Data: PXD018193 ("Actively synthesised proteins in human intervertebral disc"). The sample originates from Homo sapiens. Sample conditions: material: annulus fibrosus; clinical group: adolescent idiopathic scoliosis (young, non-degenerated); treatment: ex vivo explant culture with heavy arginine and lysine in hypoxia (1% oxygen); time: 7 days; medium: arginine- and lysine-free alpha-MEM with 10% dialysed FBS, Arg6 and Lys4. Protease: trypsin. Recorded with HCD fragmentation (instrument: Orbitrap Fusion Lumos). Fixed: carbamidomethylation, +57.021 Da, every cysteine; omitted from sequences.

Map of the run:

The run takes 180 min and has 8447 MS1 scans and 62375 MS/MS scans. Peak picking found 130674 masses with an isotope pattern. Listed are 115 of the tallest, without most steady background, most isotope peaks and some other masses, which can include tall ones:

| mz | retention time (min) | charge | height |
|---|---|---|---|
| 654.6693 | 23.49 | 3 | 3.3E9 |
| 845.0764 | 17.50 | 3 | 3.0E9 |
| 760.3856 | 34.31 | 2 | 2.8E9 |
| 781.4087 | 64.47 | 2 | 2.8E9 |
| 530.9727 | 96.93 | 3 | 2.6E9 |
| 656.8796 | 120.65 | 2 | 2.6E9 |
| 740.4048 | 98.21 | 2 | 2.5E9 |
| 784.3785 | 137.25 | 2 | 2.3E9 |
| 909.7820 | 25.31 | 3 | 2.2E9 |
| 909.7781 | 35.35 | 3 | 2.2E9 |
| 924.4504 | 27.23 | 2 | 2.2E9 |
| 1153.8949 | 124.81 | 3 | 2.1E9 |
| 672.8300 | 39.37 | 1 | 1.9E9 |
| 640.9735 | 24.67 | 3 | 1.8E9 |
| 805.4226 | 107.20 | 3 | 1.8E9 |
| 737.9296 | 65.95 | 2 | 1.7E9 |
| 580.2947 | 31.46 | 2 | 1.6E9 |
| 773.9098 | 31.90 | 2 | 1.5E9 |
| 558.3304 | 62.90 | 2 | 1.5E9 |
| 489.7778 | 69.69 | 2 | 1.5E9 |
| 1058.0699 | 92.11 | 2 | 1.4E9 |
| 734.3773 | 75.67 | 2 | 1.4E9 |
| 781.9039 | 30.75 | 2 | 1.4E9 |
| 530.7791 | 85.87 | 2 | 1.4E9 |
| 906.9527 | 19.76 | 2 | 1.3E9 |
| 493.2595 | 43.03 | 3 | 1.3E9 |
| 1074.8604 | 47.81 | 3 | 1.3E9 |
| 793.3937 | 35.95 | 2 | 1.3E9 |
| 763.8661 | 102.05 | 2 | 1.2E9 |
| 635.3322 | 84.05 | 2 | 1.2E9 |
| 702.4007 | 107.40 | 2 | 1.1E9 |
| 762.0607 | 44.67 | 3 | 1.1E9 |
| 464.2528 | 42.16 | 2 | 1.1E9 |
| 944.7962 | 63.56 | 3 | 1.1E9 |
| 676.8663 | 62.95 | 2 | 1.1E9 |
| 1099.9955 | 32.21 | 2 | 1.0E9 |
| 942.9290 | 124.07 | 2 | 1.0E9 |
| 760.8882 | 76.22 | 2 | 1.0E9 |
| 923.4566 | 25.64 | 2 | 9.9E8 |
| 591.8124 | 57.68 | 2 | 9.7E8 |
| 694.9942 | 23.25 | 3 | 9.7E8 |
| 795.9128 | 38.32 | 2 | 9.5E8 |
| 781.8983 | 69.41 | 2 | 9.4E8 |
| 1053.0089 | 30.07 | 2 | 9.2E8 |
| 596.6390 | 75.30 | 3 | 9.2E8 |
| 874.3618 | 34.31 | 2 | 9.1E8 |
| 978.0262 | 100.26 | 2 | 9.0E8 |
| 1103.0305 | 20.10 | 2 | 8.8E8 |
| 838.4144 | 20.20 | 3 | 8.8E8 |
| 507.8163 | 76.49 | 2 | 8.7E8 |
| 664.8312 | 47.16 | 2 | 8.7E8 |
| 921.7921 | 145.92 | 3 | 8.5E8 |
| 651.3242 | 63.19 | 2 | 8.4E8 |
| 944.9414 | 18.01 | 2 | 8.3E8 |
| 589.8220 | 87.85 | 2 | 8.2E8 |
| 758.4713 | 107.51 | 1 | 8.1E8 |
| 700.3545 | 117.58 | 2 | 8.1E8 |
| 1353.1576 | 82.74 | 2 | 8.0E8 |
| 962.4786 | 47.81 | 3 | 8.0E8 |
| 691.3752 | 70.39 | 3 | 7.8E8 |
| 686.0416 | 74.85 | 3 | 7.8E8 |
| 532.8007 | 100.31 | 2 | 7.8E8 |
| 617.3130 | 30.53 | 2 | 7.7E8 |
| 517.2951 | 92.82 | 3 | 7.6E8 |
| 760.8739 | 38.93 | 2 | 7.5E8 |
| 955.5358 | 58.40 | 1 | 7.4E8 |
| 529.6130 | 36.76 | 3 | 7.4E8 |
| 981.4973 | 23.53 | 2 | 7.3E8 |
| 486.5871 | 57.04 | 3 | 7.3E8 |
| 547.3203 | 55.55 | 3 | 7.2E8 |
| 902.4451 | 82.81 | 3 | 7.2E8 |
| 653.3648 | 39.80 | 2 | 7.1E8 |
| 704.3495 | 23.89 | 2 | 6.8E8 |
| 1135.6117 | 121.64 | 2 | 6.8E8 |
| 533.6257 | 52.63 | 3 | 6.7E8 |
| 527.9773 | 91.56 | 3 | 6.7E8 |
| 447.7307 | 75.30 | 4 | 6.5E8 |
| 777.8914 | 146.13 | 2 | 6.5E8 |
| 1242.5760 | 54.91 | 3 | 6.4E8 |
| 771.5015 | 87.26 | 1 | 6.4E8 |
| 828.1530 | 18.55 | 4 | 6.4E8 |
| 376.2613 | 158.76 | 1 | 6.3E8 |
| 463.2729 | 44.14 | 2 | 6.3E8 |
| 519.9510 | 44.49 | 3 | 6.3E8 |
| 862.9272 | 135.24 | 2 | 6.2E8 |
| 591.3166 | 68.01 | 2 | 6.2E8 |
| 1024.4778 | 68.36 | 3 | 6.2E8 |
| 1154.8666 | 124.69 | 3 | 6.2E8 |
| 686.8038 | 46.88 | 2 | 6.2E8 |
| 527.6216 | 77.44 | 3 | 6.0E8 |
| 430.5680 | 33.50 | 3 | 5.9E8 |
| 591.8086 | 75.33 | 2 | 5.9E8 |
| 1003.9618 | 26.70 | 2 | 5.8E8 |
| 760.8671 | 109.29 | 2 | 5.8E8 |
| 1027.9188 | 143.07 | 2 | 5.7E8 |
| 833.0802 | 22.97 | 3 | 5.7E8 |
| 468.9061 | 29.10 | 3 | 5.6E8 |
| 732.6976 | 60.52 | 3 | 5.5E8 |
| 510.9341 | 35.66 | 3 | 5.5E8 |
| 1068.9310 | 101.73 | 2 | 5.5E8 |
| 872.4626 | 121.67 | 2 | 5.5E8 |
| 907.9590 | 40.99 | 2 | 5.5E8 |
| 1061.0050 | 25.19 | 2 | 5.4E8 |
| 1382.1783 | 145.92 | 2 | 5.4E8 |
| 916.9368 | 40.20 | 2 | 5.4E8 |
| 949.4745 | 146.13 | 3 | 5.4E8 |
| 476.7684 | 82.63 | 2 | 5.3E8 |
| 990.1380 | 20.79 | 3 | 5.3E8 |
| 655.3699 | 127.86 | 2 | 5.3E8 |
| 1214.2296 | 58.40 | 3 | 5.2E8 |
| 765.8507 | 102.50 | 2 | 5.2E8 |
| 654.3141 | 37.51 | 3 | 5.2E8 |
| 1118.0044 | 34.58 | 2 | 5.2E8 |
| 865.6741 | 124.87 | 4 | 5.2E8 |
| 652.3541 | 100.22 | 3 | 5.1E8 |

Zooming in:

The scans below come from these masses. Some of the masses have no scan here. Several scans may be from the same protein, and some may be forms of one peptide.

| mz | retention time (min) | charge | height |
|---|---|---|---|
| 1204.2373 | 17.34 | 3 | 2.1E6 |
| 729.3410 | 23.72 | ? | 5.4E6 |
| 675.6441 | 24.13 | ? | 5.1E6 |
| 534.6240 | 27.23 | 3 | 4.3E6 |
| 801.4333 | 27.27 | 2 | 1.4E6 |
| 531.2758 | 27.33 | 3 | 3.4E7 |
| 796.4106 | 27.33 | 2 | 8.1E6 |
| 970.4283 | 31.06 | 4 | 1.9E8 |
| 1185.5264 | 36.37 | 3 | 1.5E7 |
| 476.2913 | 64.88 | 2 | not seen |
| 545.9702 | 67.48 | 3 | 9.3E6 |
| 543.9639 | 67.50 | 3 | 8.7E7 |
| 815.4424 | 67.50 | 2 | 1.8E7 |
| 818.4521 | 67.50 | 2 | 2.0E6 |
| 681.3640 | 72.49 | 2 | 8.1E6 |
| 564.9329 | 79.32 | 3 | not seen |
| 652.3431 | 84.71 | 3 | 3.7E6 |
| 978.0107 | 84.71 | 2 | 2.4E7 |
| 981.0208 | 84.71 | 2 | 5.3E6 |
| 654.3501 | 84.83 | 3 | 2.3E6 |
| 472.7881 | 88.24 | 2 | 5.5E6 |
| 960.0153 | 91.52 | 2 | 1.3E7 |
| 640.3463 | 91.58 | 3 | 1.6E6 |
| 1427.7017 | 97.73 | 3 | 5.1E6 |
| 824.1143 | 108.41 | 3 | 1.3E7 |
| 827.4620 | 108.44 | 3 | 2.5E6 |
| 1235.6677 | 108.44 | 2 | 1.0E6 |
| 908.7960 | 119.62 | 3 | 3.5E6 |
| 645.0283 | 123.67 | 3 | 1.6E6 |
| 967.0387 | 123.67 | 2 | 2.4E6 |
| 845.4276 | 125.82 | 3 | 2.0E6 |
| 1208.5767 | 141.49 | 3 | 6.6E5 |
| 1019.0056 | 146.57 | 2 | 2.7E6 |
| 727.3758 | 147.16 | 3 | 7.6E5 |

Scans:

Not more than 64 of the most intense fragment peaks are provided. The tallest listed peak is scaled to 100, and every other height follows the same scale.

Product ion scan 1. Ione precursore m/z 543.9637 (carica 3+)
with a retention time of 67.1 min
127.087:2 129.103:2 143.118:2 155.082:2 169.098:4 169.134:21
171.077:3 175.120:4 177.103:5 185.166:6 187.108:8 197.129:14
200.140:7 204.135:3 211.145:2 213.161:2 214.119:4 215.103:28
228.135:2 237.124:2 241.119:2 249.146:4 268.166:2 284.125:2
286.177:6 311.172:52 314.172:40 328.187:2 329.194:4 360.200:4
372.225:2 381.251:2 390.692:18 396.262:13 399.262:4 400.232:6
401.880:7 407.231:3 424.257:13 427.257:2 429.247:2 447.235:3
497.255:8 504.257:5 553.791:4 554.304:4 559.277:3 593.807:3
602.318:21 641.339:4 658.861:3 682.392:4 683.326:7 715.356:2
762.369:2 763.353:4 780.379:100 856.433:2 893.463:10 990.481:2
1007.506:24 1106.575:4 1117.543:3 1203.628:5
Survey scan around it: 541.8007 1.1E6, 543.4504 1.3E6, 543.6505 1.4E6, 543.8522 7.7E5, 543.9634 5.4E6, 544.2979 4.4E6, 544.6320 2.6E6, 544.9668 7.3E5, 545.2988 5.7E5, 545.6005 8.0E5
Ions assigned:
m/z 780.379: y(7)
m/z 311.172: int PVN
m/z 314.172: b(3)
m/z 215.103: b(2)
m/z 1007.506: y(9)
m/z 169.134: int PV-CO
m/z 602.318: y(11)^2
m/z 390.692: y(7)^2
m/z 197.129: int PV
m/z 424.257: int IPVN
m/z 893.463: y(8)
m/z 497.255: y(4)
m/z 187.108: a(2)
m/z 683.326: y(6)
m/z 200.140: int NL-CO
m/z 286.177: a(3)
m/z 185.166: int VI-CO
m/z 504.257: y(9)^2
m/z 1203.628: y(11)
m/z 1106.575: y(10)
m/z 175.120: y(1)
m/z 763.353: y(7)-NH3
m/z 360.200: y(3)
m/z 214.119: int VN
m/z 553.791: y(10)^2
m/z 399.262: a(4)
m/z 447.235: y(8)^2
m/z 658.861: y(12)^2
m/z 593.807: y(11)-NH3^2
m/z 284.125: int PGE
m/z 155.082: int PG
m/z 228.135: int NL
m/z 268.166: int LPG
m/z 990.481: y(9)-NH3
m/z 328.187: int DVI
m/z 762.369: y(7)-H2O
m/z 211.145: int IP
m/z 427.257: b(4)
m/z 127.087: int PG-CO
m/z 213.161: int VI
Interpretation: VDVIPVNLPGEHGQR
Posterior probability: 0.99

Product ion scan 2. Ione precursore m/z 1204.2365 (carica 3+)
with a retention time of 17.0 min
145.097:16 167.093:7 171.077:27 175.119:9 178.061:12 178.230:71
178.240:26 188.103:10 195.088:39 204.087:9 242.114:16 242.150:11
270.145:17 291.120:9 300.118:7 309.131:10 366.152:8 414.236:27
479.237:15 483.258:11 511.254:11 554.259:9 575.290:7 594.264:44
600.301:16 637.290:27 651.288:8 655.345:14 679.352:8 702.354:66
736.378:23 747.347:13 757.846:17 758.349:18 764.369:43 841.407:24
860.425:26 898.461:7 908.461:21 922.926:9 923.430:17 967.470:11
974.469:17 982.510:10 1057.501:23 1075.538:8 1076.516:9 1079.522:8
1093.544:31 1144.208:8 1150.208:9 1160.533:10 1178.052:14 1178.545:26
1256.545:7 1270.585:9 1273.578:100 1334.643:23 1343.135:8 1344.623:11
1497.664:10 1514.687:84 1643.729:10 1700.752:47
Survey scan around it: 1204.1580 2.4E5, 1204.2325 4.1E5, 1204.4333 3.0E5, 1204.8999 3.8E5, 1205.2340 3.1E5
Ions assigned:
m/z 908.461: y(14)^2
m/z 1160.533: y(18)^2
m/z 175.119: y(1)
Interpretation: FNQEMDQLLGNMIEMWVDRMDNITQPERR as its M+1 isotope
Posterior probability: 0.30
Alternatives: ALEHTDGDHSSLIQVYEAFIQSGADEAWCQAR[+6.0201] - 0.10
Different peptides fit this precursor.

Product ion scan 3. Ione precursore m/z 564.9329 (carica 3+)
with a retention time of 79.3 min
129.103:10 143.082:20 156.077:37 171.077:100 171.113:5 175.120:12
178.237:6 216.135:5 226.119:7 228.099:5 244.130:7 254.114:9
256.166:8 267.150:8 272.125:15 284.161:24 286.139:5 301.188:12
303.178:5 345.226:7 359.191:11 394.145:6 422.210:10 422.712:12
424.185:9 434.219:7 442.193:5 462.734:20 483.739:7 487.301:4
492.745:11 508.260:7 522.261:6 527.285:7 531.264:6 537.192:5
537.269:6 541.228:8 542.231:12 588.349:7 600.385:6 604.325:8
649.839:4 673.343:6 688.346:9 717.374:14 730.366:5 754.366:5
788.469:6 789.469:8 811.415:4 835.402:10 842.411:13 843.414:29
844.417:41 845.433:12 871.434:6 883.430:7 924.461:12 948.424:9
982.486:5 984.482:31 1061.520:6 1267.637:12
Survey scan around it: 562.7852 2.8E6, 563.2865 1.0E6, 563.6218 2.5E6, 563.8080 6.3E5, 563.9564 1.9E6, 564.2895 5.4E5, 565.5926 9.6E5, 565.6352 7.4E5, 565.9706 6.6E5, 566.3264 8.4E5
Ions assigned: -
Interpretation: no confident match

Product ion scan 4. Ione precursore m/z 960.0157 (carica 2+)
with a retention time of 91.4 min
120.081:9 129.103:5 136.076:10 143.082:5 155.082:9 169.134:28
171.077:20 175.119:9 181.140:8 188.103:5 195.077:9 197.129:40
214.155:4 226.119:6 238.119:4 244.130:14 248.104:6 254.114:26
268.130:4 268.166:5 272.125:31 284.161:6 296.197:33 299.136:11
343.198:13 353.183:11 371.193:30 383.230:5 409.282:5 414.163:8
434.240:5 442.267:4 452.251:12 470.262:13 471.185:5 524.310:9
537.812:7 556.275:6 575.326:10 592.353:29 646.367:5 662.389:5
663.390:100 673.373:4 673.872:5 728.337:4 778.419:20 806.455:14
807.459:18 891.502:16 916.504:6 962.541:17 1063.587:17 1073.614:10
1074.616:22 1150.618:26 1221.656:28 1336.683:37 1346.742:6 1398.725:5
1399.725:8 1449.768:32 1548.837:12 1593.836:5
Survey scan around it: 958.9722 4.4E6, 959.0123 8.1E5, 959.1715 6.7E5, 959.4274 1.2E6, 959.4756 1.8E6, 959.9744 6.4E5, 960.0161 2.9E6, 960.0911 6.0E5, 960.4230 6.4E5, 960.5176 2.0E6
Ions assigned:
m/z 663.390: y(6)
m/z 197.129: int PV
m/z 1336.683: y(13)
m/z 296.197: int PVV
m/z 1449.768: y(14)
m/z 272.125: b(3)
m/z 371.193: b(4)
m/z 592.353: y(5)
m/z 169.134: int PV-CO
m/z 1221.656: y(12)
m/z 1150.618: y(11)
m/z 254.114: b(3)-H2O
m/z 778.419: y(7)
m/z 962.541: y(9)
m/z 1063.587: y(10)
m/z 891.502: y(8)
m/z 244.130: a(3)
m/z 470.262: b(5)
m/z 343.198: a(4)
m/z 1548.837: y(15)
m/z 452.251: b(5)-H2O
m/z 299.136: int PSN
m/z 353.183: b(4)-H2O
m/z 575.326: y(5)-NH3
m/z 524.310: int PVVID
m/z 181.140: y(1)
m/z 916.504: y(18)^2
m/z 284.161: int SPV
m/z 409.282: int PVVI
m/z 646.367: y(6)-NH3
m/z 383.230: int SPVV
m/z 442.267: a(5)
Interpretation: SSPVVIDASTAIDAPSNLR[+6.0201]
Posterior probability: 0.99

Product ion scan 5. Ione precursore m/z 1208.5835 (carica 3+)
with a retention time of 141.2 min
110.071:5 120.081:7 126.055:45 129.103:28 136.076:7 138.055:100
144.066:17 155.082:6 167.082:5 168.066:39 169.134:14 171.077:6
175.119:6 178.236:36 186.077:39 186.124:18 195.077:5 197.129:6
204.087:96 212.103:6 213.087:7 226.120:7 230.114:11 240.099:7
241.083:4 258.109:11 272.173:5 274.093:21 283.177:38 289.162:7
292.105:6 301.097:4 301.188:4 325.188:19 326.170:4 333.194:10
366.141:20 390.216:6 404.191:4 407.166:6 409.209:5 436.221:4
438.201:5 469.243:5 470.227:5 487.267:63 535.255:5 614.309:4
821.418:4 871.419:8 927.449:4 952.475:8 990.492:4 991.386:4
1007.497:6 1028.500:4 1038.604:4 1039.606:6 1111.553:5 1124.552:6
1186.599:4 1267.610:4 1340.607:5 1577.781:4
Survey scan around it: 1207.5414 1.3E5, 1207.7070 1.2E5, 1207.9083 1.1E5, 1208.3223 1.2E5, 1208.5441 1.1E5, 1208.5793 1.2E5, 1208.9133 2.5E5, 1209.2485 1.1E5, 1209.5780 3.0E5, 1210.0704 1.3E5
Ions assigned:
m/z 535.255: y(5)-H2O
m/z 470.227: b(5)
m/z 110.071: Imm-H
m/z 1028.500: y(10)-H2O
m/z 1577.781: y(33)^2
m/z 1186.599: b(26)-H2O^2
m/z 821.418: y(17)^2
Interpretation: GEP[+15.9949]GLPGHPGK[+4.0251]NGPMGPPGMPGVPGPMGIPGEPGEEGR[+6.0201]
Posterior probability: 0.35

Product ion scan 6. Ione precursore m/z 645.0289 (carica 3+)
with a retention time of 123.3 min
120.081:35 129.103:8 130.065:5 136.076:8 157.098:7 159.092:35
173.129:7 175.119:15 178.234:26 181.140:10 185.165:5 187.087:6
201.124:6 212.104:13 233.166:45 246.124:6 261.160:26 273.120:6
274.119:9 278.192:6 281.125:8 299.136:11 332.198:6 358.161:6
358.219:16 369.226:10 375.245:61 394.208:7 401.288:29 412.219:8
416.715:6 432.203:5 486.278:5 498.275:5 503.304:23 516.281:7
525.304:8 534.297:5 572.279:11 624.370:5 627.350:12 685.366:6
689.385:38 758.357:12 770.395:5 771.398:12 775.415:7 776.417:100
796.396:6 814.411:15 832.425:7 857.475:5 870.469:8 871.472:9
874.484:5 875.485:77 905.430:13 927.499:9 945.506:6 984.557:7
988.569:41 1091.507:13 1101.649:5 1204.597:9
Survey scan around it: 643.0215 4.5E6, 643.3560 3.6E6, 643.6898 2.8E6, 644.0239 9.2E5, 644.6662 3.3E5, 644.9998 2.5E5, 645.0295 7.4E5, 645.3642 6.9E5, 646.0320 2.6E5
Ions assigned:
m/z 776.417: y(6)
m/z 875.485: y(7)
m/z 375.245: y(3)
m/z 233.166: a(2)
m/z 988.569: y(8)
m/z 689.385: y(5)
m/z 120.081: Imm-F
m/z 159.092: Imm-W
m/z 261.160: b(2)
m/z 503.304: y(4)
m/z 358.219: y(3)-NH3
m/z 814.411: b(8)-H2O
m/z 212.104: int PN
m/z 299.136: int PNS
m/z 181.140: y(1)
m/z 927.499: b(9)-H2O
m/z 274.119: int SW
m/z 281.125: int PNS-H2O
m/z 525.304: int PNSLL
m/z 412.219: int PNSL
m/z 832.425: b(8)
m/z 516.281: b(5)-H2O
m/z 173.129: int SL-CO
m/z 332.198: b(3)
m/z 246.124: int SW-CO
m/z 278.192: y(2)
m/z 945.506: b(9)
m/z 201.124: int SL
m/z 534.297: b(5)
m/z 624.370: int PNSLLV
m/z 486.278: y(4)-NH3
m/z 857.475: y(7)-H2O
m/z 1101.649: y(9)
Interpretation: FLATTPNSLLVSWQPPR[+6.0201]
Posterior probability: 0.99

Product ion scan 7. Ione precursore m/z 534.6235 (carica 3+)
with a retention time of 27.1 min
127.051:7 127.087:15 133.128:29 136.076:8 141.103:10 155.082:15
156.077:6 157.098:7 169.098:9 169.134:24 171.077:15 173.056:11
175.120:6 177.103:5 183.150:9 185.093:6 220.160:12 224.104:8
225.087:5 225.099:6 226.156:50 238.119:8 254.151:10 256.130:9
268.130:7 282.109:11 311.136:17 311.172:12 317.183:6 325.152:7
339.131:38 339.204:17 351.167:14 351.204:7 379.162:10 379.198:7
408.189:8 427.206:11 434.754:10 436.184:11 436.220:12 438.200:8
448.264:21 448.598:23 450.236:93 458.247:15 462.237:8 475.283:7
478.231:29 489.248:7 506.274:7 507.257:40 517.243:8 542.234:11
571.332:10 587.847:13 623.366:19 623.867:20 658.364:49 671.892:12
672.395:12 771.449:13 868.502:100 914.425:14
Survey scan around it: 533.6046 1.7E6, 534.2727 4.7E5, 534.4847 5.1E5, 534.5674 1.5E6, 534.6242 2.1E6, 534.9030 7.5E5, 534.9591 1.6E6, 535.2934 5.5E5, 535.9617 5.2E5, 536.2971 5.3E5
Ions assigned:
m/z 868.502: y(7)
m/z 658.364: y(5)
m/z 339.131: b(4)-H2O
m/z 478.231: int SINY
m/z 448.598: y(12)^3 M+1
m/z 448.264: y(12)^3
m/z 623.867: y(11)^2 M+1
m/z 623.366: y(11)^2
m/z 458.247: y(3)
m/z 587.847: y(10)^2
m/z 771.449: y(6)
m/z 672.395: y(12)^2 M+1
m/z 671.892: y(12)^2
m/z 173.056: b(2)
m/z 434.754: y(7)^2
m/z 571.332: y(4)
m/z 256.130: int SPA
m/z 238.119: int SPA-H2O
m/z 136.076: Imm-Y
m/z 475.283: int PASSK[+4.0251]
Interpretation: GDSPASSK[+4.0251]PISINYR[+6.0201]
Posterior probability: 0.99

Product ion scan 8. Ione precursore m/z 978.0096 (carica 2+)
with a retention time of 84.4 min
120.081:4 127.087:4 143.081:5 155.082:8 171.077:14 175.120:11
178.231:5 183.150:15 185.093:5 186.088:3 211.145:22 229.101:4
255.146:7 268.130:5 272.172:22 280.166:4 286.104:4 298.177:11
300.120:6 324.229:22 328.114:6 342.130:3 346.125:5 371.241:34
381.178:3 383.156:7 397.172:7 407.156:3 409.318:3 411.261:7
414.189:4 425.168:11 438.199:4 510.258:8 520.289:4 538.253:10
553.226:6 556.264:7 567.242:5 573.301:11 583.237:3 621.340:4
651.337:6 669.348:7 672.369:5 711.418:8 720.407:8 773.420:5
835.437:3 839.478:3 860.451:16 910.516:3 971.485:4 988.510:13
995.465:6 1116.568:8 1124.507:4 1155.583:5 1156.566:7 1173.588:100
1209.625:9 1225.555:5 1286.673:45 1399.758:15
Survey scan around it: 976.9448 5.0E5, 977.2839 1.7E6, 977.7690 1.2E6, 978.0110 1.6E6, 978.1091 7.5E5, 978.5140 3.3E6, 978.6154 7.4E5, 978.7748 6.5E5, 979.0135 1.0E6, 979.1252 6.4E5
Ions assigned:
m/z 1173.588: y(11)
m/z 1286.673: y(12)
m/z 371.241: y(3)
m/z 272.172: y(2)
m/z 324.229: int PLL
m/z 211.145: int PL
m/z 860.451: y(8)
m/z 1399.758: y(13)
m/z 183.150: int PL-CO
m/z 988.510: y(9)
m/z 573.301: y(5)
m/z 175.120: y(1)
m/z 425.168: b(4)-H2O
m/z 298.177: int SPL
m/z 538.253: b(5)-H2O
m/z 1116.568: y(10)
m/z 669.348: b(6)
m/z 556.264: b(5)
m/z 255.146: y(2)-NH3
m/z 1156.566: y(11)-NH3
m/z 411.261: int SPLL
m/z 328.114: b(3)-H2O
m/z 651.337: b(6)-H2O
m/z 185.093: int SP
m/z 773.420: y(7)
m/z 346.125: b(3)
m/z 672.369: y(6)
m/z 1155.583: y(11)-H2O
m/z 971.485: y(9)-NH3
m/z 280.166: int SPL-H2O
m/z 186.088: int GQ
Interpretation: EESPLLIGQQSTVSDVPR
Posterior probability: 0.99

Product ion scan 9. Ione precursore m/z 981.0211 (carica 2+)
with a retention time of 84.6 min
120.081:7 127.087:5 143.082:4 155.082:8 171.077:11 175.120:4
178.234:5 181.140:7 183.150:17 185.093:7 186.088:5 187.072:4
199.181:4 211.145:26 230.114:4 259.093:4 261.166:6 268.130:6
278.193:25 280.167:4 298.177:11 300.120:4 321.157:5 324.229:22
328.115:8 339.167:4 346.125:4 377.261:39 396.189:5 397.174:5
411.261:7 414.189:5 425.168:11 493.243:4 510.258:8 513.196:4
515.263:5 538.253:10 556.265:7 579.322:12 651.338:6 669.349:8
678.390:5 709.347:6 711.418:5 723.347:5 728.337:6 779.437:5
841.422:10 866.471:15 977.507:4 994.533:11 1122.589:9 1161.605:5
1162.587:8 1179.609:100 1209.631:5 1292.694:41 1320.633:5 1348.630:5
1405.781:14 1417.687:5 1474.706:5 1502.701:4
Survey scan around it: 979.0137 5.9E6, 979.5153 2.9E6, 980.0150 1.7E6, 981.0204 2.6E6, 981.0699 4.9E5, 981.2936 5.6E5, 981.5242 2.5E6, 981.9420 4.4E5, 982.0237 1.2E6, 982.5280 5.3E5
Relative to scan 8, this peptide measures about 6.02 Da heavier. Shared peaks include scan 8's b(3), b(5) and b(6). Shifted by that mass: scan 8's y(1) to 181.140, y(2) to 278.193, y(3) to 377.261, y(5) to 579.322, y(6) to 678.390.
Ions assigned:
m/z 1179.609: y(11)
m/z 1292.694: y(12)
m/z 377.261: y(3)
m/z 211.145: int PL
m/z 278.193: y(2)
m/z 324.229: int PLL
m/z 183.150: int PL-CO
m/z 866.471: y(8)
m/z 1405.781: y(13)
m/z 579.322: y(5)
m/z 994.533: y(9)
m/z 298.177: int SPL
m/z 425.168: b(4)-H2O
m/z 538.253: b(5)-H2O
m/z 1122.589: y(10)
m/z 669.349: b(6)
m/z 1162.587: y(11)-NH3
m/z 328.115: b(3)-H2O
m/z 185.093: int SP
m/z 181.140: y(1)
m/z 411.261: int SPLL
m/z 556.265: b(5)
m/z 261.166: y(2)-NH3
m/z 651.338: b(6)-H2O
m/z 678.390: y(6)
m/z 1161.605: y(11)-H2O
m/z 779.437: y(7)
m/z 186.088: int GQ
m/z 346.125: b(3)
m/z 977.507: y(9)-NH3
m/z 280.167: int SPL-H2O
m/z 259.093: b(2)
Interpretation: EESPLLIGQQSTVSDVPR[+6.0201]
Posterior probability: 0.99

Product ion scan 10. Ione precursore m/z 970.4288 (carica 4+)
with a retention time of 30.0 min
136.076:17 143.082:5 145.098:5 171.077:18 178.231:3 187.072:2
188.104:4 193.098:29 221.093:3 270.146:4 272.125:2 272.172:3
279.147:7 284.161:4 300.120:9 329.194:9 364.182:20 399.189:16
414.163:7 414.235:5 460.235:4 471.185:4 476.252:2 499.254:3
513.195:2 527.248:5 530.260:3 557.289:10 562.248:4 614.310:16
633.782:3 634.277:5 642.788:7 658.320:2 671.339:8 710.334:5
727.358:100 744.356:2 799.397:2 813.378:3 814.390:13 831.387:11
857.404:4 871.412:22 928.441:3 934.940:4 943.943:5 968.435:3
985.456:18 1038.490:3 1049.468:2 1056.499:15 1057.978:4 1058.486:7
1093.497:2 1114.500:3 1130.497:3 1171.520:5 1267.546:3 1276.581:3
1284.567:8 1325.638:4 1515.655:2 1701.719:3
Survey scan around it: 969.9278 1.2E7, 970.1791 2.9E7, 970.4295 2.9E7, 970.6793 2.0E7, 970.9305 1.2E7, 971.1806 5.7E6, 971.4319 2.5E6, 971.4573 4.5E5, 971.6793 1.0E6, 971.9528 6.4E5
Ions assigned: -
Interpretation: no confident match

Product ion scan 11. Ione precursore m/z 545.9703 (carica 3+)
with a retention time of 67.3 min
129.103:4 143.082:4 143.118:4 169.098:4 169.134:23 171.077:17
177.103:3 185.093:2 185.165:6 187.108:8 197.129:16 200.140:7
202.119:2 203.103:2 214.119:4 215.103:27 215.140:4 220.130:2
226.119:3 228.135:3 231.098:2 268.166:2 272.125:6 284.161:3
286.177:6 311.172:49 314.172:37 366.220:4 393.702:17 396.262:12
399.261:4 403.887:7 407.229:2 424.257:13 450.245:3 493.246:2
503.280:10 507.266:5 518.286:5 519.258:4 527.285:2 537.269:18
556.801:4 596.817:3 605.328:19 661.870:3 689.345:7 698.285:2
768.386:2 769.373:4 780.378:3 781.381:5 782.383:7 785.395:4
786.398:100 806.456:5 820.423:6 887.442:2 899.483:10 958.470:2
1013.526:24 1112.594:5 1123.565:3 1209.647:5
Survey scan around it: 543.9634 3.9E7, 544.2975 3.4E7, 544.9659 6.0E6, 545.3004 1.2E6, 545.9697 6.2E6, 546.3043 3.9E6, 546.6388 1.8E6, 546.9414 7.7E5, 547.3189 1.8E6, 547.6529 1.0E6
Relative to scan 1, this peptide measures about 6.02 Da heavier. Shared peaks include that scan's b(2) and b(3). Moved by the same mass, divided by the ion's charge: that scan's y(3) to 366.220, y(4) to 503.280, y(6) to 689.345, y(7) to 786.398, y(7)^2 to 393.702.
Ions assigned:
m/z 786.398: y(7)
m/z 311.172: int PVN
m/z 314.172: b(3)
m/z 215.103: b(2)
m/z 1013.526: y(9)
m/z 169.134: int PV-CO
m/z 605.328: y(11)^2
m/z 393.702: y(7)^2
m/z 197.129: int PV
m/z 424.257: int IPVN
m/z 503.280: y(4)
m/z 899.483: y(8)
m/z 187.108: a(2)
m/z 200.140: int NL-CO
m/z 689.345: y(6)
m/z 286.177: a(3)
m/z 507.266: y(9)^2
m/z 1209.647: y(11)
m/z 1112.594: y(10)
m/z 214.119: int VN
m/z 769.373: y(7)-NH3
m/z 556.801: y(10)^2
m/z 366.220: y(3)
m/z 450.245: y(8)^2
m/z 596.817: y(11)-NH3^2
m/z 661.870: y(12)^2
m/z 228.135: int NL
m/z 268.166: int LPG
m/z 768.386: y(7)-H2O
Interpretation: VDVIPVNLPGEHGQR[+6.0201]
Posterior probability: 0.99

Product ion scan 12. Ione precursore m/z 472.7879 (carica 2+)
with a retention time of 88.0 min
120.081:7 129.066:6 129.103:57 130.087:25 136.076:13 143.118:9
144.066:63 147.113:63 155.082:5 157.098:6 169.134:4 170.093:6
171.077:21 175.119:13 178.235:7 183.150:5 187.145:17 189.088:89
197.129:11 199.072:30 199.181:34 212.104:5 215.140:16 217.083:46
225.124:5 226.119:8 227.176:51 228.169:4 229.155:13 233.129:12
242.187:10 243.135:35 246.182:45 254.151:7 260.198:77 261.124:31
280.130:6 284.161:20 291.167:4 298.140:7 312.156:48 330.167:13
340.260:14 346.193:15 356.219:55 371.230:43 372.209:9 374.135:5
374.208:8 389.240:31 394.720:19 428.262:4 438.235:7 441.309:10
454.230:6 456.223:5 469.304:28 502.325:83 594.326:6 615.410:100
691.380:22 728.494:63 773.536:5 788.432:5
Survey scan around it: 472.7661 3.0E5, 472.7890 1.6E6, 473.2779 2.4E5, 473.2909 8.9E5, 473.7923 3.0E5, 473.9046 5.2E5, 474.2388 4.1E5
Ions assigned: -
Interpretation: unassigned

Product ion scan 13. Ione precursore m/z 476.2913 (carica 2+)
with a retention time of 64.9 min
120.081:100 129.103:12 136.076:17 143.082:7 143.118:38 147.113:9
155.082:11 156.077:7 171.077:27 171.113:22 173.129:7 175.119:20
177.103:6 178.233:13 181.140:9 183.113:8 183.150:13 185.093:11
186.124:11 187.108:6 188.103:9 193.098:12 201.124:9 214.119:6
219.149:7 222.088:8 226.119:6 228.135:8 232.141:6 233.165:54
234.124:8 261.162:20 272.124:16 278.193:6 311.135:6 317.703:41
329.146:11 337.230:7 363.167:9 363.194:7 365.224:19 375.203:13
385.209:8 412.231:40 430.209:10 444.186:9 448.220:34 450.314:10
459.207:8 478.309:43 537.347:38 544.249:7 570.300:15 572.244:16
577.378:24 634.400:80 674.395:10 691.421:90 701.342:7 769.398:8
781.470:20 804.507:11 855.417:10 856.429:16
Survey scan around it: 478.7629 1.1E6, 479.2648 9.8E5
Ions assigned:
m/z 120.081: Imm-F
m/z 691.421: y(6)
m/z 233.165: a(2)
m/z 478.309: y(4)
m/z 577.378: y(5)
m/z 261.162: b(2)
m/z 365.224: y(3)
m/z 375.203: b(3)
m/z 804.507: y(7)
m/z 674.395: b(6)
m/z 181.140: y(1)
m/z 278.193: y(2)
Interpretation: FLNVLSPR[+6.0201]
Posterior probability: 0.99

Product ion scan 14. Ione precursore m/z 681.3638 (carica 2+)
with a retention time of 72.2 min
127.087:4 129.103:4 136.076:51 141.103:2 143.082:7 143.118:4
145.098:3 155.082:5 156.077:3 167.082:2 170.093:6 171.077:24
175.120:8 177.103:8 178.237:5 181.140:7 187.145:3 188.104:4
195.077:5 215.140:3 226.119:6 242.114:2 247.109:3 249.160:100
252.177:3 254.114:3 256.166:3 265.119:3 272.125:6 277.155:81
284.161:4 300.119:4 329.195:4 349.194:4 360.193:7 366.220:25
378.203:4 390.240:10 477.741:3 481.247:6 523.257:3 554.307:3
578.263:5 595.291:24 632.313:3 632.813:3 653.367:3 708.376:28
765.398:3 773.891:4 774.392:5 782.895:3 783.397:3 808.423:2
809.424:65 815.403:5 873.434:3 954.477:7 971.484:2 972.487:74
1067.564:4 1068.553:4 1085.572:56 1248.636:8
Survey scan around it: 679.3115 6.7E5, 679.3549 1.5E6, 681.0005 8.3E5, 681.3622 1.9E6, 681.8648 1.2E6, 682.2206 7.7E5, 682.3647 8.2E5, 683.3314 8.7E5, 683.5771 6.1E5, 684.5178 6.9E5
Ions assigned:
m/z 249.160: a(2)
m/z 277.155: b(2)
m/z 972.487: y(8)
m/z 809.424: y(7)
m/z 1085.572: y(9)
m/z 136.076: Imm-Y
m/z 708.376: y(6)
m/z 366.220: y(3)
m/z 595.291: y(5)
m/z 390.240: b(3)
m/z 1248.636: y(10)
m/z 181.140: y(1)
m/z 954.477: y(8)-H2O
m/z 360.193: int LYT-H2O
m/z 481.247: y(4)
m/z 578.263: y(5)-NH3
m/z 378.203: int LYT
m/z 1068.553: y(9)-NH3
m/z 1067.564: y(9)-H2O
m/z 349.194: y(3)-NH3
m/z 265.119: int YT
m/z 215.140: int TL
m/z 187.145: int TL-CO
m/z 247.109: int YT-H2O
m/z 252.177: y(2)
m/z 477.741: y(8)-H2O^2
Interpretation: IYLYTLNDNAR[+6.0201]
Posterior probability: 0.99

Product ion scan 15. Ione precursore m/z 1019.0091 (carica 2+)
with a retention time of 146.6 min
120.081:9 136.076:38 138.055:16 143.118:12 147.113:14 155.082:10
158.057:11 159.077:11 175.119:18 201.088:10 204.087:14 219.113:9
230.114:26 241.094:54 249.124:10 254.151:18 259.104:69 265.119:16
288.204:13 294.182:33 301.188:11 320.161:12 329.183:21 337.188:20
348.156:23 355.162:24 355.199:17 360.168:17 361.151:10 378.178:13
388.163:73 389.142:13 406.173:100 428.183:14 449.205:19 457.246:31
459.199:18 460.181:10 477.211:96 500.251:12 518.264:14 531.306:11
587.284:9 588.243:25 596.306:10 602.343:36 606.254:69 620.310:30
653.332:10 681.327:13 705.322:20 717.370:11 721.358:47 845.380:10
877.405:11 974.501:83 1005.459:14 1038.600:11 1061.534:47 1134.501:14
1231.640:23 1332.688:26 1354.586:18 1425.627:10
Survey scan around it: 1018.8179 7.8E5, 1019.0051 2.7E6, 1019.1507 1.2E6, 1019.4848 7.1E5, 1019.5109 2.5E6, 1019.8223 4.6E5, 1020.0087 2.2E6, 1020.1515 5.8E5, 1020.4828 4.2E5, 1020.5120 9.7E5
Ions assigned:
m/z 406.173: b(3)
m/z 477.211: b(4)
m/z 974.501: y(8)
m/z 388.163: b(3)-H2O
m/z 259.104: b(2)
m/z 606.254: b(5)
m/z 241.094: b(2)-H2O
m/z 721.358: y(5)
m/z 1061.534: y(9)
m/z 136.076: Imm-Y
m/z 294.182: y(2)
m/z 457.246: y(3)
m/z 620.310: y(4)
m/z 1332.688: y(12)
m/z 588.243: b(5)-H2O
m/z 1231.640: y(11)
m/z 348.156: int FAE
m/z 705.322: b(6)
m/z 449.205: int TFAE
m/z 459.199: b(4)-H2O
m/z 254.151: int PGV
m/z 355.199: int GLSP
m/z 265.119: int TY
m/z 147.113: y(1)
m/z 518.264: int PGVTY
m/z 428.183: int TYY
m/z 681.327: int PGVTYY
m/z 378.178: a(3)
m/z 320.161: int TFA
m/z 158.057: b(1)
m/z 159.077: int TG
m/z 249.124: int TF
m/z 460.181: b(4)-NH3
m/z 845.380: b(8)-H2O
m/z 155.082: int PG
m/z 201.088: int AE
m/z 219.113: int FA
m/z 120.081: Imm-F
Interpretation: [+43.0058]-NTFAEVTGLSPGVTYYFK
Posterior probability: 0.90

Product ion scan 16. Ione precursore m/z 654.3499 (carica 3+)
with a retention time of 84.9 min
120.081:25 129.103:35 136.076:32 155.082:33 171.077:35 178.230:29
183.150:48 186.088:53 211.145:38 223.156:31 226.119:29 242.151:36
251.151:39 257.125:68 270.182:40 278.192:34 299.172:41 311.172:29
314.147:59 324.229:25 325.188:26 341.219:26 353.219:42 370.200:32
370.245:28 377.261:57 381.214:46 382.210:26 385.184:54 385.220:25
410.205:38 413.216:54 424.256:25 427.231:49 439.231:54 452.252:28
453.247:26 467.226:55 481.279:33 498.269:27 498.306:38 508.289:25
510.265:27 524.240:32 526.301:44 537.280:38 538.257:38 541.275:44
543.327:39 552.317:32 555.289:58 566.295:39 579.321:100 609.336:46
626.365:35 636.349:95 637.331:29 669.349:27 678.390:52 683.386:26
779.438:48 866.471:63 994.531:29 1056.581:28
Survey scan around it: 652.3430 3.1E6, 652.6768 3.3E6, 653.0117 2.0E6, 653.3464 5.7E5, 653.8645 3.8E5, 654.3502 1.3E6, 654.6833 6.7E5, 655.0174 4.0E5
Same neutral mass as scan 9, in a different charge state and at about the same time. The peaks in common include scan 9's b(6), y(2), y(3), y(5), y(6), y(7), y(8) and y(9).
Ions assigned:
m/z 579.321: y(5)
m/z 866.471: y(8)
m/z 377.261: y(3)
m/z 678.390: y(6)
m/z 779.438: y(7)
m/z 381.214: y(7)-H2O^2
m/z 538.257: b(5)-H2O
m/z 278.192: y(2)
m/z 994.531: y(9)
m/z 669.349: b(6)
Interpretation: EESPLLIGQQSTVSDVPR[+6.0201]
Posterior probability: 0.90

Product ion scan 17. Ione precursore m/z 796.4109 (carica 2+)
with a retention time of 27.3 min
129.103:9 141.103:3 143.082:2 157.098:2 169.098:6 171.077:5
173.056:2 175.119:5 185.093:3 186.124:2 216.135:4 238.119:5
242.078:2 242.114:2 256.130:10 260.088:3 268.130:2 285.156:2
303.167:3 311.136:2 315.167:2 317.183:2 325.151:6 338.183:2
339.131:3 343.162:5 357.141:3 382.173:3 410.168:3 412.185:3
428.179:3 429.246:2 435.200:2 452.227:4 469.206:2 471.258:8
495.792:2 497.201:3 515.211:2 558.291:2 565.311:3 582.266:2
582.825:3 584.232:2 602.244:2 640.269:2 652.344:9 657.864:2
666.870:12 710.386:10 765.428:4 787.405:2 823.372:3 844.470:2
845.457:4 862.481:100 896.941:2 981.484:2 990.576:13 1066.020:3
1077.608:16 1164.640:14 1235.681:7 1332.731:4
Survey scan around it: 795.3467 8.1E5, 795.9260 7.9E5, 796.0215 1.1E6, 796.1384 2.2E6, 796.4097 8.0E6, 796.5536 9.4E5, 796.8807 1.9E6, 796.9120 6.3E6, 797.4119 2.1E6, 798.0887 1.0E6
Relative to scan 7, the neutral mass is about 10.04 Da lighter. The peaks in common include that scan's b(2). Shifted by that mass, divided by the ion's charge: scan 7's y(10)^2 to 582.825, y(12)^2 to 666.870.
Ions assigned:
m/z 862.481: y(7)
m/z 1077.608: y(9)
m/z 1164.640: y(10)
m/z 990.576: y(8)
m/z 666.870: y(12)^2
m/z 256.130: int SPA
m/z 710.386: y(13)^2
m/z 652.344: y(5)
m/z 471.258: int PASSK
m/z 1235.681: y(11)
m/z 169.098: int PA
m/z 343.162: int SPAS
m/z 238.119: int SPA-H2O
m/z 175.119: y(1)
m/z 1332.731: y(12)
m/z 845.457: y(7)-NH3
m/z 452.227: y(3)
m/z 216.135: int SK
m/z 765.428: y(6)
m/z 339.131: b(4)-H2O
m/z 428.179: b(5)
m/z 185.093: int SP
m/z 260.088: b(3)
m/z 497.201: b(6)-H2O
m/z 410.168: b(5)-H2O
m/z 565.311: y(4)
m/z 303.167: int SSK
m/z 141.103: int PA-CO
m/z 582.825: y(10)^2
m/z 357.141: b(4)
m/z 515.211: b(6)
m/z 787.405: precursor-H2O^2
m/z 173.056: b(2)
m/z 285.156: int SSK-H2O
m/z 338.183: y(2)
m/z 435.200: y(3)-NH3
m/z 584.232: b(7)-H2O
m/z 157.098: int SP-CO
m/z 495.792: y(8)^2
m/z 844.470: y(7)-H2O
m/z 602.244: b(7)
m/z 657.864: y(12)-H2O^2
m/z 242.078: b(3)-H2O
m/z 315.167: int SIN
Interpretation: GDSPASSKPISINYR
Posterior probability: 0.99

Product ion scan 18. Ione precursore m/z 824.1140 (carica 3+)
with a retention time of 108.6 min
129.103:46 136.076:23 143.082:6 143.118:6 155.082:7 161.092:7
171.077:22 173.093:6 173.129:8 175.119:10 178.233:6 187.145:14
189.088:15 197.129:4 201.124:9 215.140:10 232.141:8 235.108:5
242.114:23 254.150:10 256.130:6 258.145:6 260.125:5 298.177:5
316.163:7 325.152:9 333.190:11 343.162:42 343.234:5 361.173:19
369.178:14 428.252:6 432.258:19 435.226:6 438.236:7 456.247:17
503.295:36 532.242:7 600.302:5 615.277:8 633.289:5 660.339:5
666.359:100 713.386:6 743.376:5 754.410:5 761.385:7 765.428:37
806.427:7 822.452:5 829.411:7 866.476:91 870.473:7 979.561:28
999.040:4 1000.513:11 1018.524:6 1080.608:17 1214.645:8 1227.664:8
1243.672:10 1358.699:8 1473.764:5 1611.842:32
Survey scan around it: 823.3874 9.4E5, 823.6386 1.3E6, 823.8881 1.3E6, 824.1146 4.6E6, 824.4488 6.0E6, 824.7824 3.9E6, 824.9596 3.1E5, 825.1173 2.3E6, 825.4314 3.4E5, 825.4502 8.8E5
Ions assigned:
m/z 666.359: y(6)
m/z 866.476: y(8)
m/z 343.162: b(4)-H2O
m/z 765.428: y(7)
m/z 503.295: y(5)
m/z 1611.842: y(15)
m/z 979.561: y(9)
m/z 242.114: b(3)-H2O
m/z 136.076: Imm-Y
m/z 171.077: b(2)-H2O
m/z 361.173: b(4)
m/z 432.258: y(4)
m/z 456.247: b(5)-H2O
m/z 1080.608: y(10)
m/z 189.088: b(2)
m/z 369.178: int PGVD
m/z 187.145: int TI-CO
m/z 333.190: y(3)
m/z 1243.672: y(11)
m/z 254.150: int PGV
m/z 175.119: y(1)
m/z 215.140: int TI
m/z 201.124: int IS
m/z 173.129: int IS-CO
m/z 1358.699: y(12)
m/z 232.141: y(2)
m/z 1227.664: b(13)
m/z 161.092: a(2)
m/z 155.082: int PG
m/z 870.473: y(16)^2
m/z 316.163: y(3)-NH3
m/z 806.427: y(15)^2
m/z 532.242: int PGVDY
m/z 258.145: int ISG
m/z 173.093: int TA
m/z 713.386: b(8)-H2O
m/z 435.226: int TVYA
m/z 235.108: int YA
m/z 600.302: b(7)-H2O
m/z 1473.764: b(15)-H2O
m/z 633.289: int PGVDYT
m/z 260.125: b(3)
m/z 197.129: int TI-H2O
m/z 999.040: y(19)^2
Interpretation: STATISGLKPGVDYTITVYAVTGR
Posterior probability: 0.99

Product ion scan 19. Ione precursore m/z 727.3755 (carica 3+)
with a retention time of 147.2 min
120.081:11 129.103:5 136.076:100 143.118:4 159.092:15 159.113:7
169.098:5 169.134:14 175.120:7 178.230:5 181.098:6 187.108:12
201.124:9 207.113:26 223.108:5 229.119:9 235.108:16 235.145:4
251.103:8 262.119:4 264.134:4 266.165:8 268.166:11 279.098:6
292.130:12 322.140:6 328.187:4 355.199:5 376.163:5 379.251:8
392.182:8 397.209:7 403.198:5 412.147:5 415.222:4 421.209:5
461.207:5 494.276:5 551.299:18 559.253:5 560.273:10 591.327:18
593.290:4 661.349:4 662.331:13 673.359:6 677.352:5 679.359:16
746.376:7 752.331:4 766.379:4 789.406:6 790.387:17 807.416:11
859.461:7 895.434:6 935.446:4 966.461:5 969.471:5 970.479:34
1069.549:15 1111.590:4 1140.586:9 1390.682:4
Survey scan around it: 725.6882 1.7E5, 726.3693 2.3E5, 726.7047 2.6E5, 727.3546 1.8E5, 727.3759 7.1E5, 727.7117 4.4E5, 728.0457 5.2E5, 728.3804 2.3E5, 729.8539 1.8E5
Ions assigned:
m/z 136.076: Imm-Y
m/z 970.479: y(8)
m/z 207.113: int YA-CO
m/z 551.299: y(5)
m/z 790.387: y(7)-NH3
m/z 235.108: int YA
m/z 679.359: y(6)
m/z 1069.549: y(9)
m/z 662.331: y(6)-NH3
m/z 292.130: int YQ
m/z 187.108: b(2)
m/z 807.416: y(7)
m/z 268.166: b(3)-H2O
m/z 1140.586: y(10)
m/z 229.119: int LD
m/z 201.124: int LS
m/z 251.103: int SY
m/z 266.165: y(2)
m/z 379.251: y(3)
m/z 392.182: int LDY
m/z 859.461: b(8)-H2O
m/z 159.113: a(2)
m/z 789.406: y(7)-H2O
m/z 322.140: int SYA
m/z 279.098: int DY
m/z 421.209: int SYAV
m/z 494.276: y(4)
m/z 223.108: int SY-CO
m/z 169.098: b(2)-H2O
m/z 677.352: b(6)
m/z 264.134: int YQ-CO
m/z 415.222: int SVLD
m/z 328.187: int VLD
m/z 1390.682: y(12)
m/z 661.349: y(6)-H2O
Interpretation: VSVLDYLSYAVYQQGDLDK[+4.0251]
Posterior probability: 0.99

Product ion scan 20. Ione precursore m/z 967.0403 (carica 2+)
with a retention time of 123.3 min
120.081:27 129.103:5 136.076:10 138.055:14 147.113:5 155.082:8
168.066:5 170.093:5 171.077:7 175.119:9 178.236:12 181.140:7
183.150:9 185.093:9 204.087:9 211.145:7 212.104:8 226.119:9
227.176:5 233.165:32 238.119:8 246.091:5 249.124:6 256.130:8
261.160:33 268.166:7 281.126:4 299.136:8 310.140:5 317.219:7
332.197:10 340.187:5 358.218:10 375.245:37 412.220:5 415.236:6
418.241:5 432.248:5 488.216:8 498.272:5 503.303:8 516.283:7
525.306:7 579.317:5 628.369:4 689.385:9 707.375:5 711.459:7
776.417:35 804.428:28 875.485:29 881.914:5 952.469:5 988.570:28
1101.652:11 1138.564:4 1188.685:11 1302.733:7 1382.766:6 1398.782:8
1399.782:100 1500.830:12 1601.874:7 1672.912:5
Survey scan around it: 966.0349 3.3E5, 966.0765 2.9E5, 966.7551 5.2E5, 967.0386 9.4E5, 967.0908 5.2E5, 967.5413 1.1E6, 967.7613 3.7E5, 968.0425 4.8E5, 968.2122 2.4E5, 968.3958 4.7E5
Same neutral mass as scan 6, at another charge and at about the same time. The peaks in common include scan 6's y(1), y(3), y(4), y(5), y(6), y(7), y(8) and y(9).
Ions assigned:
m/z 1399.782: y(12)
m/z 375.245: y(3)
m/z 776.417: y(6)
m/z 261.160: b(2)
m/z 233.165: a(2)
m/z 875.485: y(7)
m/z 988.570: y(8)
m/z 120.081: Imm-F
m/z 1500.830: y(13)
m/z 1101.652: y(9)
m/z 1188.685: y(10)
m/z 358.218: y(3)-NH3
m/z 332.197: b(3)
m/z 689.385: y(5)
m/z 226.119: int QP
m/z 299.136: int PNS
m/z 503.303: y(4)
m/z 212.104: int PN
m/z 1601.874: y(14)
m/z 525.306: int PNSLL
m/z 1302.733: y(11)
m/z 516.283: b(5)-H2O
m/z 181.140: y(1)
m/z 415.236: b(4)-H2O
m/z 1382.766: y(12)-NH3
m/z 1672.912: y(15)
m/z 412.220: int PNSL
m/z 227.176: int LL
m/z 281.126: int PNS-H2O
Interpretation: FLATTPNSLLVSWQPPR[+6.0201]
Posterior probability: 0.99

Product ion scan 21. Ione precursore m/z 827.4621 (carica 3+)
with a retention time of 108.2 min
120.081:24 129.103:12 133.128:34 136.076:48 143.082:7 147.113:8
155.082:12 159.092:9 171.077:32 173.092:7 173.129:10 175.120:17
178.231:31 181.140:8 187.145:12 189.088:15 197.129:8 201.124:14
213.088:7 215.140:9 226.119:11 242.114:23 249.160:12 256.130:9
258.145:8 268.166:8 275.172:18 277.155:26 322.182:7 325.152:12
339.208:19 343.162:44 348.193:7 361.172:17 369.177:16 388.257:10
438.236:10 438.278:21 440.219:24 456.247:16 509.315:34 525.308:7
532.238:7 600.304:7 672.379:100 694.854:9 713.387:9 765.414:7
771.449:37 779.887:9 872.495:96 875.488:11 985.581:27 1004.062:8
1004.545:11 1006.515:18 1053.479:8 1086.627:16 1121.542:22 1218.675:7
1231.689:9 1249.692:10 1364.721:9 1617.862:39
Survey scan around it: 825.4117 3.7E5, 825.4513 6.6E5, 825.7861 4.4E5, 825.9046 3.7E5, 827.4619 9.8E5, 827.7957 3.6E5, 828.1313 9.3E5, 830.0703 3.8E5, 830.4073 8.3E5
Compared with scan 18, this peptide measures about 10.04 Da heavier. Recurring here: scan 18's b(2) and b(4). Shifted by that mass, divided by the ion's charge: that scan's y(16)^2 to 875.488, y(19)^2 to 1004.062.
Ions assigned:
m/z 672.379: y(6)
m/z 872.495: y(8)
m/z 136.076: Imm-Y
m/z 343.162: b(4)-H2O
m/z 1617.862: y(15)
m/z 771.449: y(7)
m/z 509.315: y(5)
m/z 171.077: b(2)-H2O
m/z 985.581: y(9)
m/z 242.114: b(3)-H2O
m/z 438.278: y(4)
m/z 339.208: y(3)
m/z 361.172: b(4)
m/z 1086.627: y(10)
m/z 456.247: b(5)-H2O
m/z 369.177: int PGVD
m/z 189.088: b(2)
m/z 201.124: int IS
m/z 155.082: int PG
m/z 187.145: int TI-CO
m/z 875.488: y(16)^2
m/z 1249.692: y(11)
m/z 173.129: int IS-CO
m/z 215.140: int TI
m/z 713.387: b(8)-H2O
m/z 1364.721: y(12)
m/z 1231.689: b(13)
m/z 258.145: int ISG
m/z 181.140: y(1)
m/z 197.129: int TI-H2O
m/z 1004.062: y(19)^2
m/z 322.182: y(3)-NH3
m/z 173.092: int TA
m/z 532.238: int PGVDY
m/z 600.304: b(7)-H2O
Interpretation: STATISGLK[+4.0251]PGVDYTITVYAVTGR[+6.0201]
Posterior probability: 0.99

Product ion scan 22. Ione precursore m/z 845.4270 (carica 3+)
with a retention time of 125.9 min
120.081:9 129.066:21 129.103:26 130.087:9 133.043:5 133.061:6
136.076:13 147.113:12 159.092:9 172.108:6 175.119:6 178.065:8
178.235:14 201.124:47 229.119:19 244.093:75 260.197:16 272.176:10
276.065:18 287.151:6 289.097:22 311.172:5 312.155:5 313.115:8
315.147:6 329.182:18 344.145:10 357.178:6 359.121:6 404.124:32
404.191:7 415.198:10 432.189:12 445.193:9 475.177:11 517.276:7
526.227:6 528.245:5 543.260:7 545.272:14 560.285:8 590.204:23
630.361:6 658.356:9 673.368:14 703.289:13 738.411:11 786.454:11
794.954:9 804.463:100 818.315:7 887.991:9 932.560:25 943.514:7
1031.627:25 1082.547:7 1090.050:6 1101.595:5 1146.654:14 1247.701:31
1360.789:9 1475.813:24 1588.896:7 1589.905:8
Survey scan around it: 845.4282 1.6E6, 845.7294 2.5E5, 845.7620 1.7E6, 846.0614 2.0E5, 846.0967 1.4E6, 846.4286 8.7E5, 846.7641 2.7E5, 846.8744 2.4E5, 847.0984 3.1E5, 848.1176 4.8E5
Ions assigned:
m/z 804.463: y(7)
m/z 244.093: b(3)
m/z 201.124: int DI-CO
m/z 404.124: int DCQ
m/z 1247.701: y(11)
m/z 129.103: y(1)-H2O
m/z 932.560: y(8)
m/z 1031.627: y(9)
m/z 1475.813: y(13)
m/z 590.204: int DCQW
m/z 289.097: int CQ
m/z 129.066: b(2)
m/z 229.119: int DI
m/z 329.182: a(4)
m/z 276.065: int DC
m/z 260.197: y(2)
m/z 1146.654: y(10)
m/z 545.272: int PGNYI
m/z 136.076: Imm-Y
m/z 432.189: int PGNY
m/z 147.113: y(1)
m/z 475.177: int CQW
m/z 738.411: y(13)^2
m/z 415.198: int WID
m/z 344.145: int DID
m/z 887.991: y(15)^2
m/z 445.193: int DITD
m/z 658.356: int PGNYIL
m/z 130.087: y(1)-NH3
m/z 159.092: Imm-W
m/z 794.954: y(14)^2
m/z 1360.789: y(12)
m/z 1589.905: y(14) M+1
m/z 943.514: y(16)-NH3^2
m/z 1588.896: y(14)
m/z 543.260: int QWID
m/z 287.151: int QW-CO
m/z 315.147: int QW
m/z 357.178: b(4)
m/z 133.043: Imm-C(cam)
Interpretation: GADIDCQWIDITDVKPGNYILK
Posterior probability: 0.99

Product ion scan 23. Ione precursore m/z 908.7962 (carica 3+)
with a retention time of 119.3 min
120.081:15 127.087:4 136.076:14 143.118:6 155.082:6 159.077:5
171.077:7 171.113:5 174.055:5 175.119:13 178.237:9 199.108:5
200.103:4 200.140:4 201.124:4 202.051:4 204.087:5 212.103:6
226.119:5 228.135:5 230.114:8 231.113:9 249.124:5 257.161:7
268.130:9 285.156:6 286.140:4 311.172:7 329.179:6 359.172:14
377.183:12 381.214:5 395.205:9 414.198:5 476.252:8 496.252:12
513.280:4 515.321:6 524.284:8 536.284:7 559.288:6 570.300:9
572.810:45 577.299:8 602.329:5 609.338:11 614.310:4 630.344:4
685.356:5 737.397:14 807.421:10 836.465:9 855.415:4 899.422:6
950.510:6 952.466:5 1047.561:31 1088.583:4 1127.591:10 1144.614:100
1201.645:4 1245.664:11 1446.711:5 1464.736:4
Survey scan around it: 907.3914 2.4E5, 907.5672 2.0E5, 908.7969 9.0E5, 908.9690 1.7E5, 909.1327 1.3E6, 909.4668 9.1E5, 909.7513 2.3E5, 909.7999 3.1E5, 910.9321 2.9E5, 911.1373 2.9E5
Ions assigned:
m/z 1144.614: y(10)
m/z 572.810: y(10)^2
m/z 1047.561: y(9)
m/z 120.081: Imm-F
m/z 737.397: y(6)
m/z 136.076: Imm-Y
m/z 359.172: b(3)-H2O
m/z 175.119: y(1)
m/z 377.183: b(3)
m/z 496.252: y(4)
m/z 609.338: y(5)
m/z 1245.664: y(11)
m/z 1127.591: y(10)-NH3
m/z 268.130: int PTS-H2O
m/z 395.205: y(3)
m/z 836.465: y(7)
m/z 231.113: b(2)-H2O
m/z 577.299: b(5)
m/z 230.114: int TQ
m/z 524.284: y(9)^2
m/z 476.252: b(4)
m/z 311.172: int PNV
m/z 536.284: int PPNVQ
m/z 212.103: int PN
m/z 950.510: y(8)
m/z 559.288: b(5)-H2O
m/z 199.108: int TP
m/z 1446.711: y(12)-NH3
m/z 171.113: int TP-CO
m/z 228.135: int QV
m/z 249.124: b(2)
m/z 159.077: int SA
m/z 286.140: int PTS
m/z 200.103: int AQ
m/z 201.124: int VT
m/z 200.140: int QV-CO
Interpretation: FTQVTPTSLSAQW[+31.9898]TPPNVQLTGYR
Posterior probability: 0.85

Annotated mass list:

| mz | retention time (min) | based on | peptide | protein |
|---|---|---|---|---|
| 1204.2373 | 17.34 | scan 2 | FNQEMDQLLGNMIEMWVDRMDNITQPERR as its M+1 isotope (only a guess) | - |
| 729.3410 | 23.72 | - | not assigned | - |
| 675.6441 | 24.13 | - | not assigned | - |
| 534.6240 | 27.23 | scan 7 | GDSPASSK[+4.0251]PISINYR[+6.0201] | FN1 |
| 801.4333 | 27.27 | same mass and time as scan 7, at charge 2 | GDSPASSK[+4.0251]PISINYR[+6.0201] | FN1 |
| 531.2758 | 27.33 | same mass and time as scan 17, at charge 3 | GDSPASSKPISINYR | FN1 |
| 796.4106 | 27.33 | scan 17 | GDSPASSKPISINYR | FN1 |
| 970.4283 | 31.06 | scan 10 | not assigned | - |
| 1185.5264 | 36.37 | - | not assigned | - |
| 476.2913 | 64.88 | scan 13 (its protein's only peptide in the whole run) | FLNVLSPR[+6.0201] | IGFBP3 (rests on one peptide) |
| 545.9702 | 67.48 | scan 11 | VDVIPVNLPGEHGQR[+6.0201] | FN1 |
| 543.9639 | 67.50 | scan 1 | VDVIPVNLPGEHGQR | FN1 |
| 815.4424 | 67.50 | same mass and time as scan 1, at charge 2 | VDVIPVNLPGEHGQR | FN1 |
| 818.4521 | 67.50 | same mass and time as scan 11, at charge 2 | VDVIPVNLPGEHGQR[+6.0201] | FN1 |
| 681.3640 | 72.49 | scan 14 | IYLYTLNDNAR[+6.0201] | FN1 |
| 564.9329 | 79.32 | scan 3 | not assigned | - |
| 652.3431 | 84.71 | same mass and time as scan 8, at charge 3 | EESPLLIGQQSTVSDVPR | FN1 |
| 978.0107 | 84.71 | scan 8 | EESPLLIGQQSTVSDVPR | FN1 |
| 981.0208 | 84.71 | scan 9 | EESPLLIGQQSTVSDVPR[+6.0201] | FN1 |
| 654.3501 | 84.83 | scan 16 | EESPLLIGQQSTVSDVPR[+6.0201] | FN1 |
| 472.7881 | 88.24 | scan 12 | not assigned | - |
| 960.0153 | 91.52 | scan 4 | SSPVVIDASTAIDAPSNLR[+6.0201] | FN1 |
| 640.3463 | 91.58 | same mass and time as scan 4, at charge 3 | SSPVVIDASTAIDAPSNLR[+6.0201] | FN1 |
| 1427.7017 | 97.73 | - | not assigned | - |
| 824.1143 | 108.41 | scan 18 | STATISGLKPGVDYTITVYAVTGR | FN1 |
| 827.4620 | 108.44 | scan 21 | STATISGLK[+4.0251]PGVDYTITVYAVTGR[+6.0201] | FN1 |
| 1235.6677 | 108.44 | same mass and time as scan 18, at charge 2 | STATISGLKPGVDYTITVYAVTGR | FN1 |
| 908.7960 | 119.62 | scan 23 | FTQVTPTSLSAQW[+31.9898]TPPNVQLTGYR | FN1 |
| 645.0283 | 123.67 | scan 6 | FLATTPNSLLVSWQPPR[+6.0201] | FN1 |
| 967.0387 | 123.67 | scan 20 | FLATTPNSLLVSWQPPR[+6.0201] | FN1 |
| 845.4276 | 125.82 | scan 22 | GADIDCQWIDITDVKPGNYILK | LOX |
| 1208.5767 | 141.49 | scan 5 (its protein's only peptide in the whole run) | GEP[+15.9949]GLPGHPGK[+4.0251]NGPMGPPGMPGVPGPMGIPGEPGEEGR[+6.0201] (only a guess) | C1QC, if the peptide is right (rests on one peptide) |
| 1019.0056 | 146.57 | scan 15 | [+43.0058]-NTFAEVTGLSPGVTYYFK | FN1 |
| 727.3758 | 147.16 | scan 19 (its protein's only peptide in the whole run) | VSVLDYLSYAVYQQGDLDK[+4.0251] | P4HA1 (rests on one peptide) |

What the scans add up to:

- Scans 1, 4, 6, 7, 8, 9, 11, 14, 15, 16, 17, 18, 20, 21 and 23: 9 peptides of Fibronectin (FN1, P02751). These scans cover residues 939-953, 959-976, 1526-1543, 1592-1630, 1821-1844 and 1972-2018 of its 2477 residues.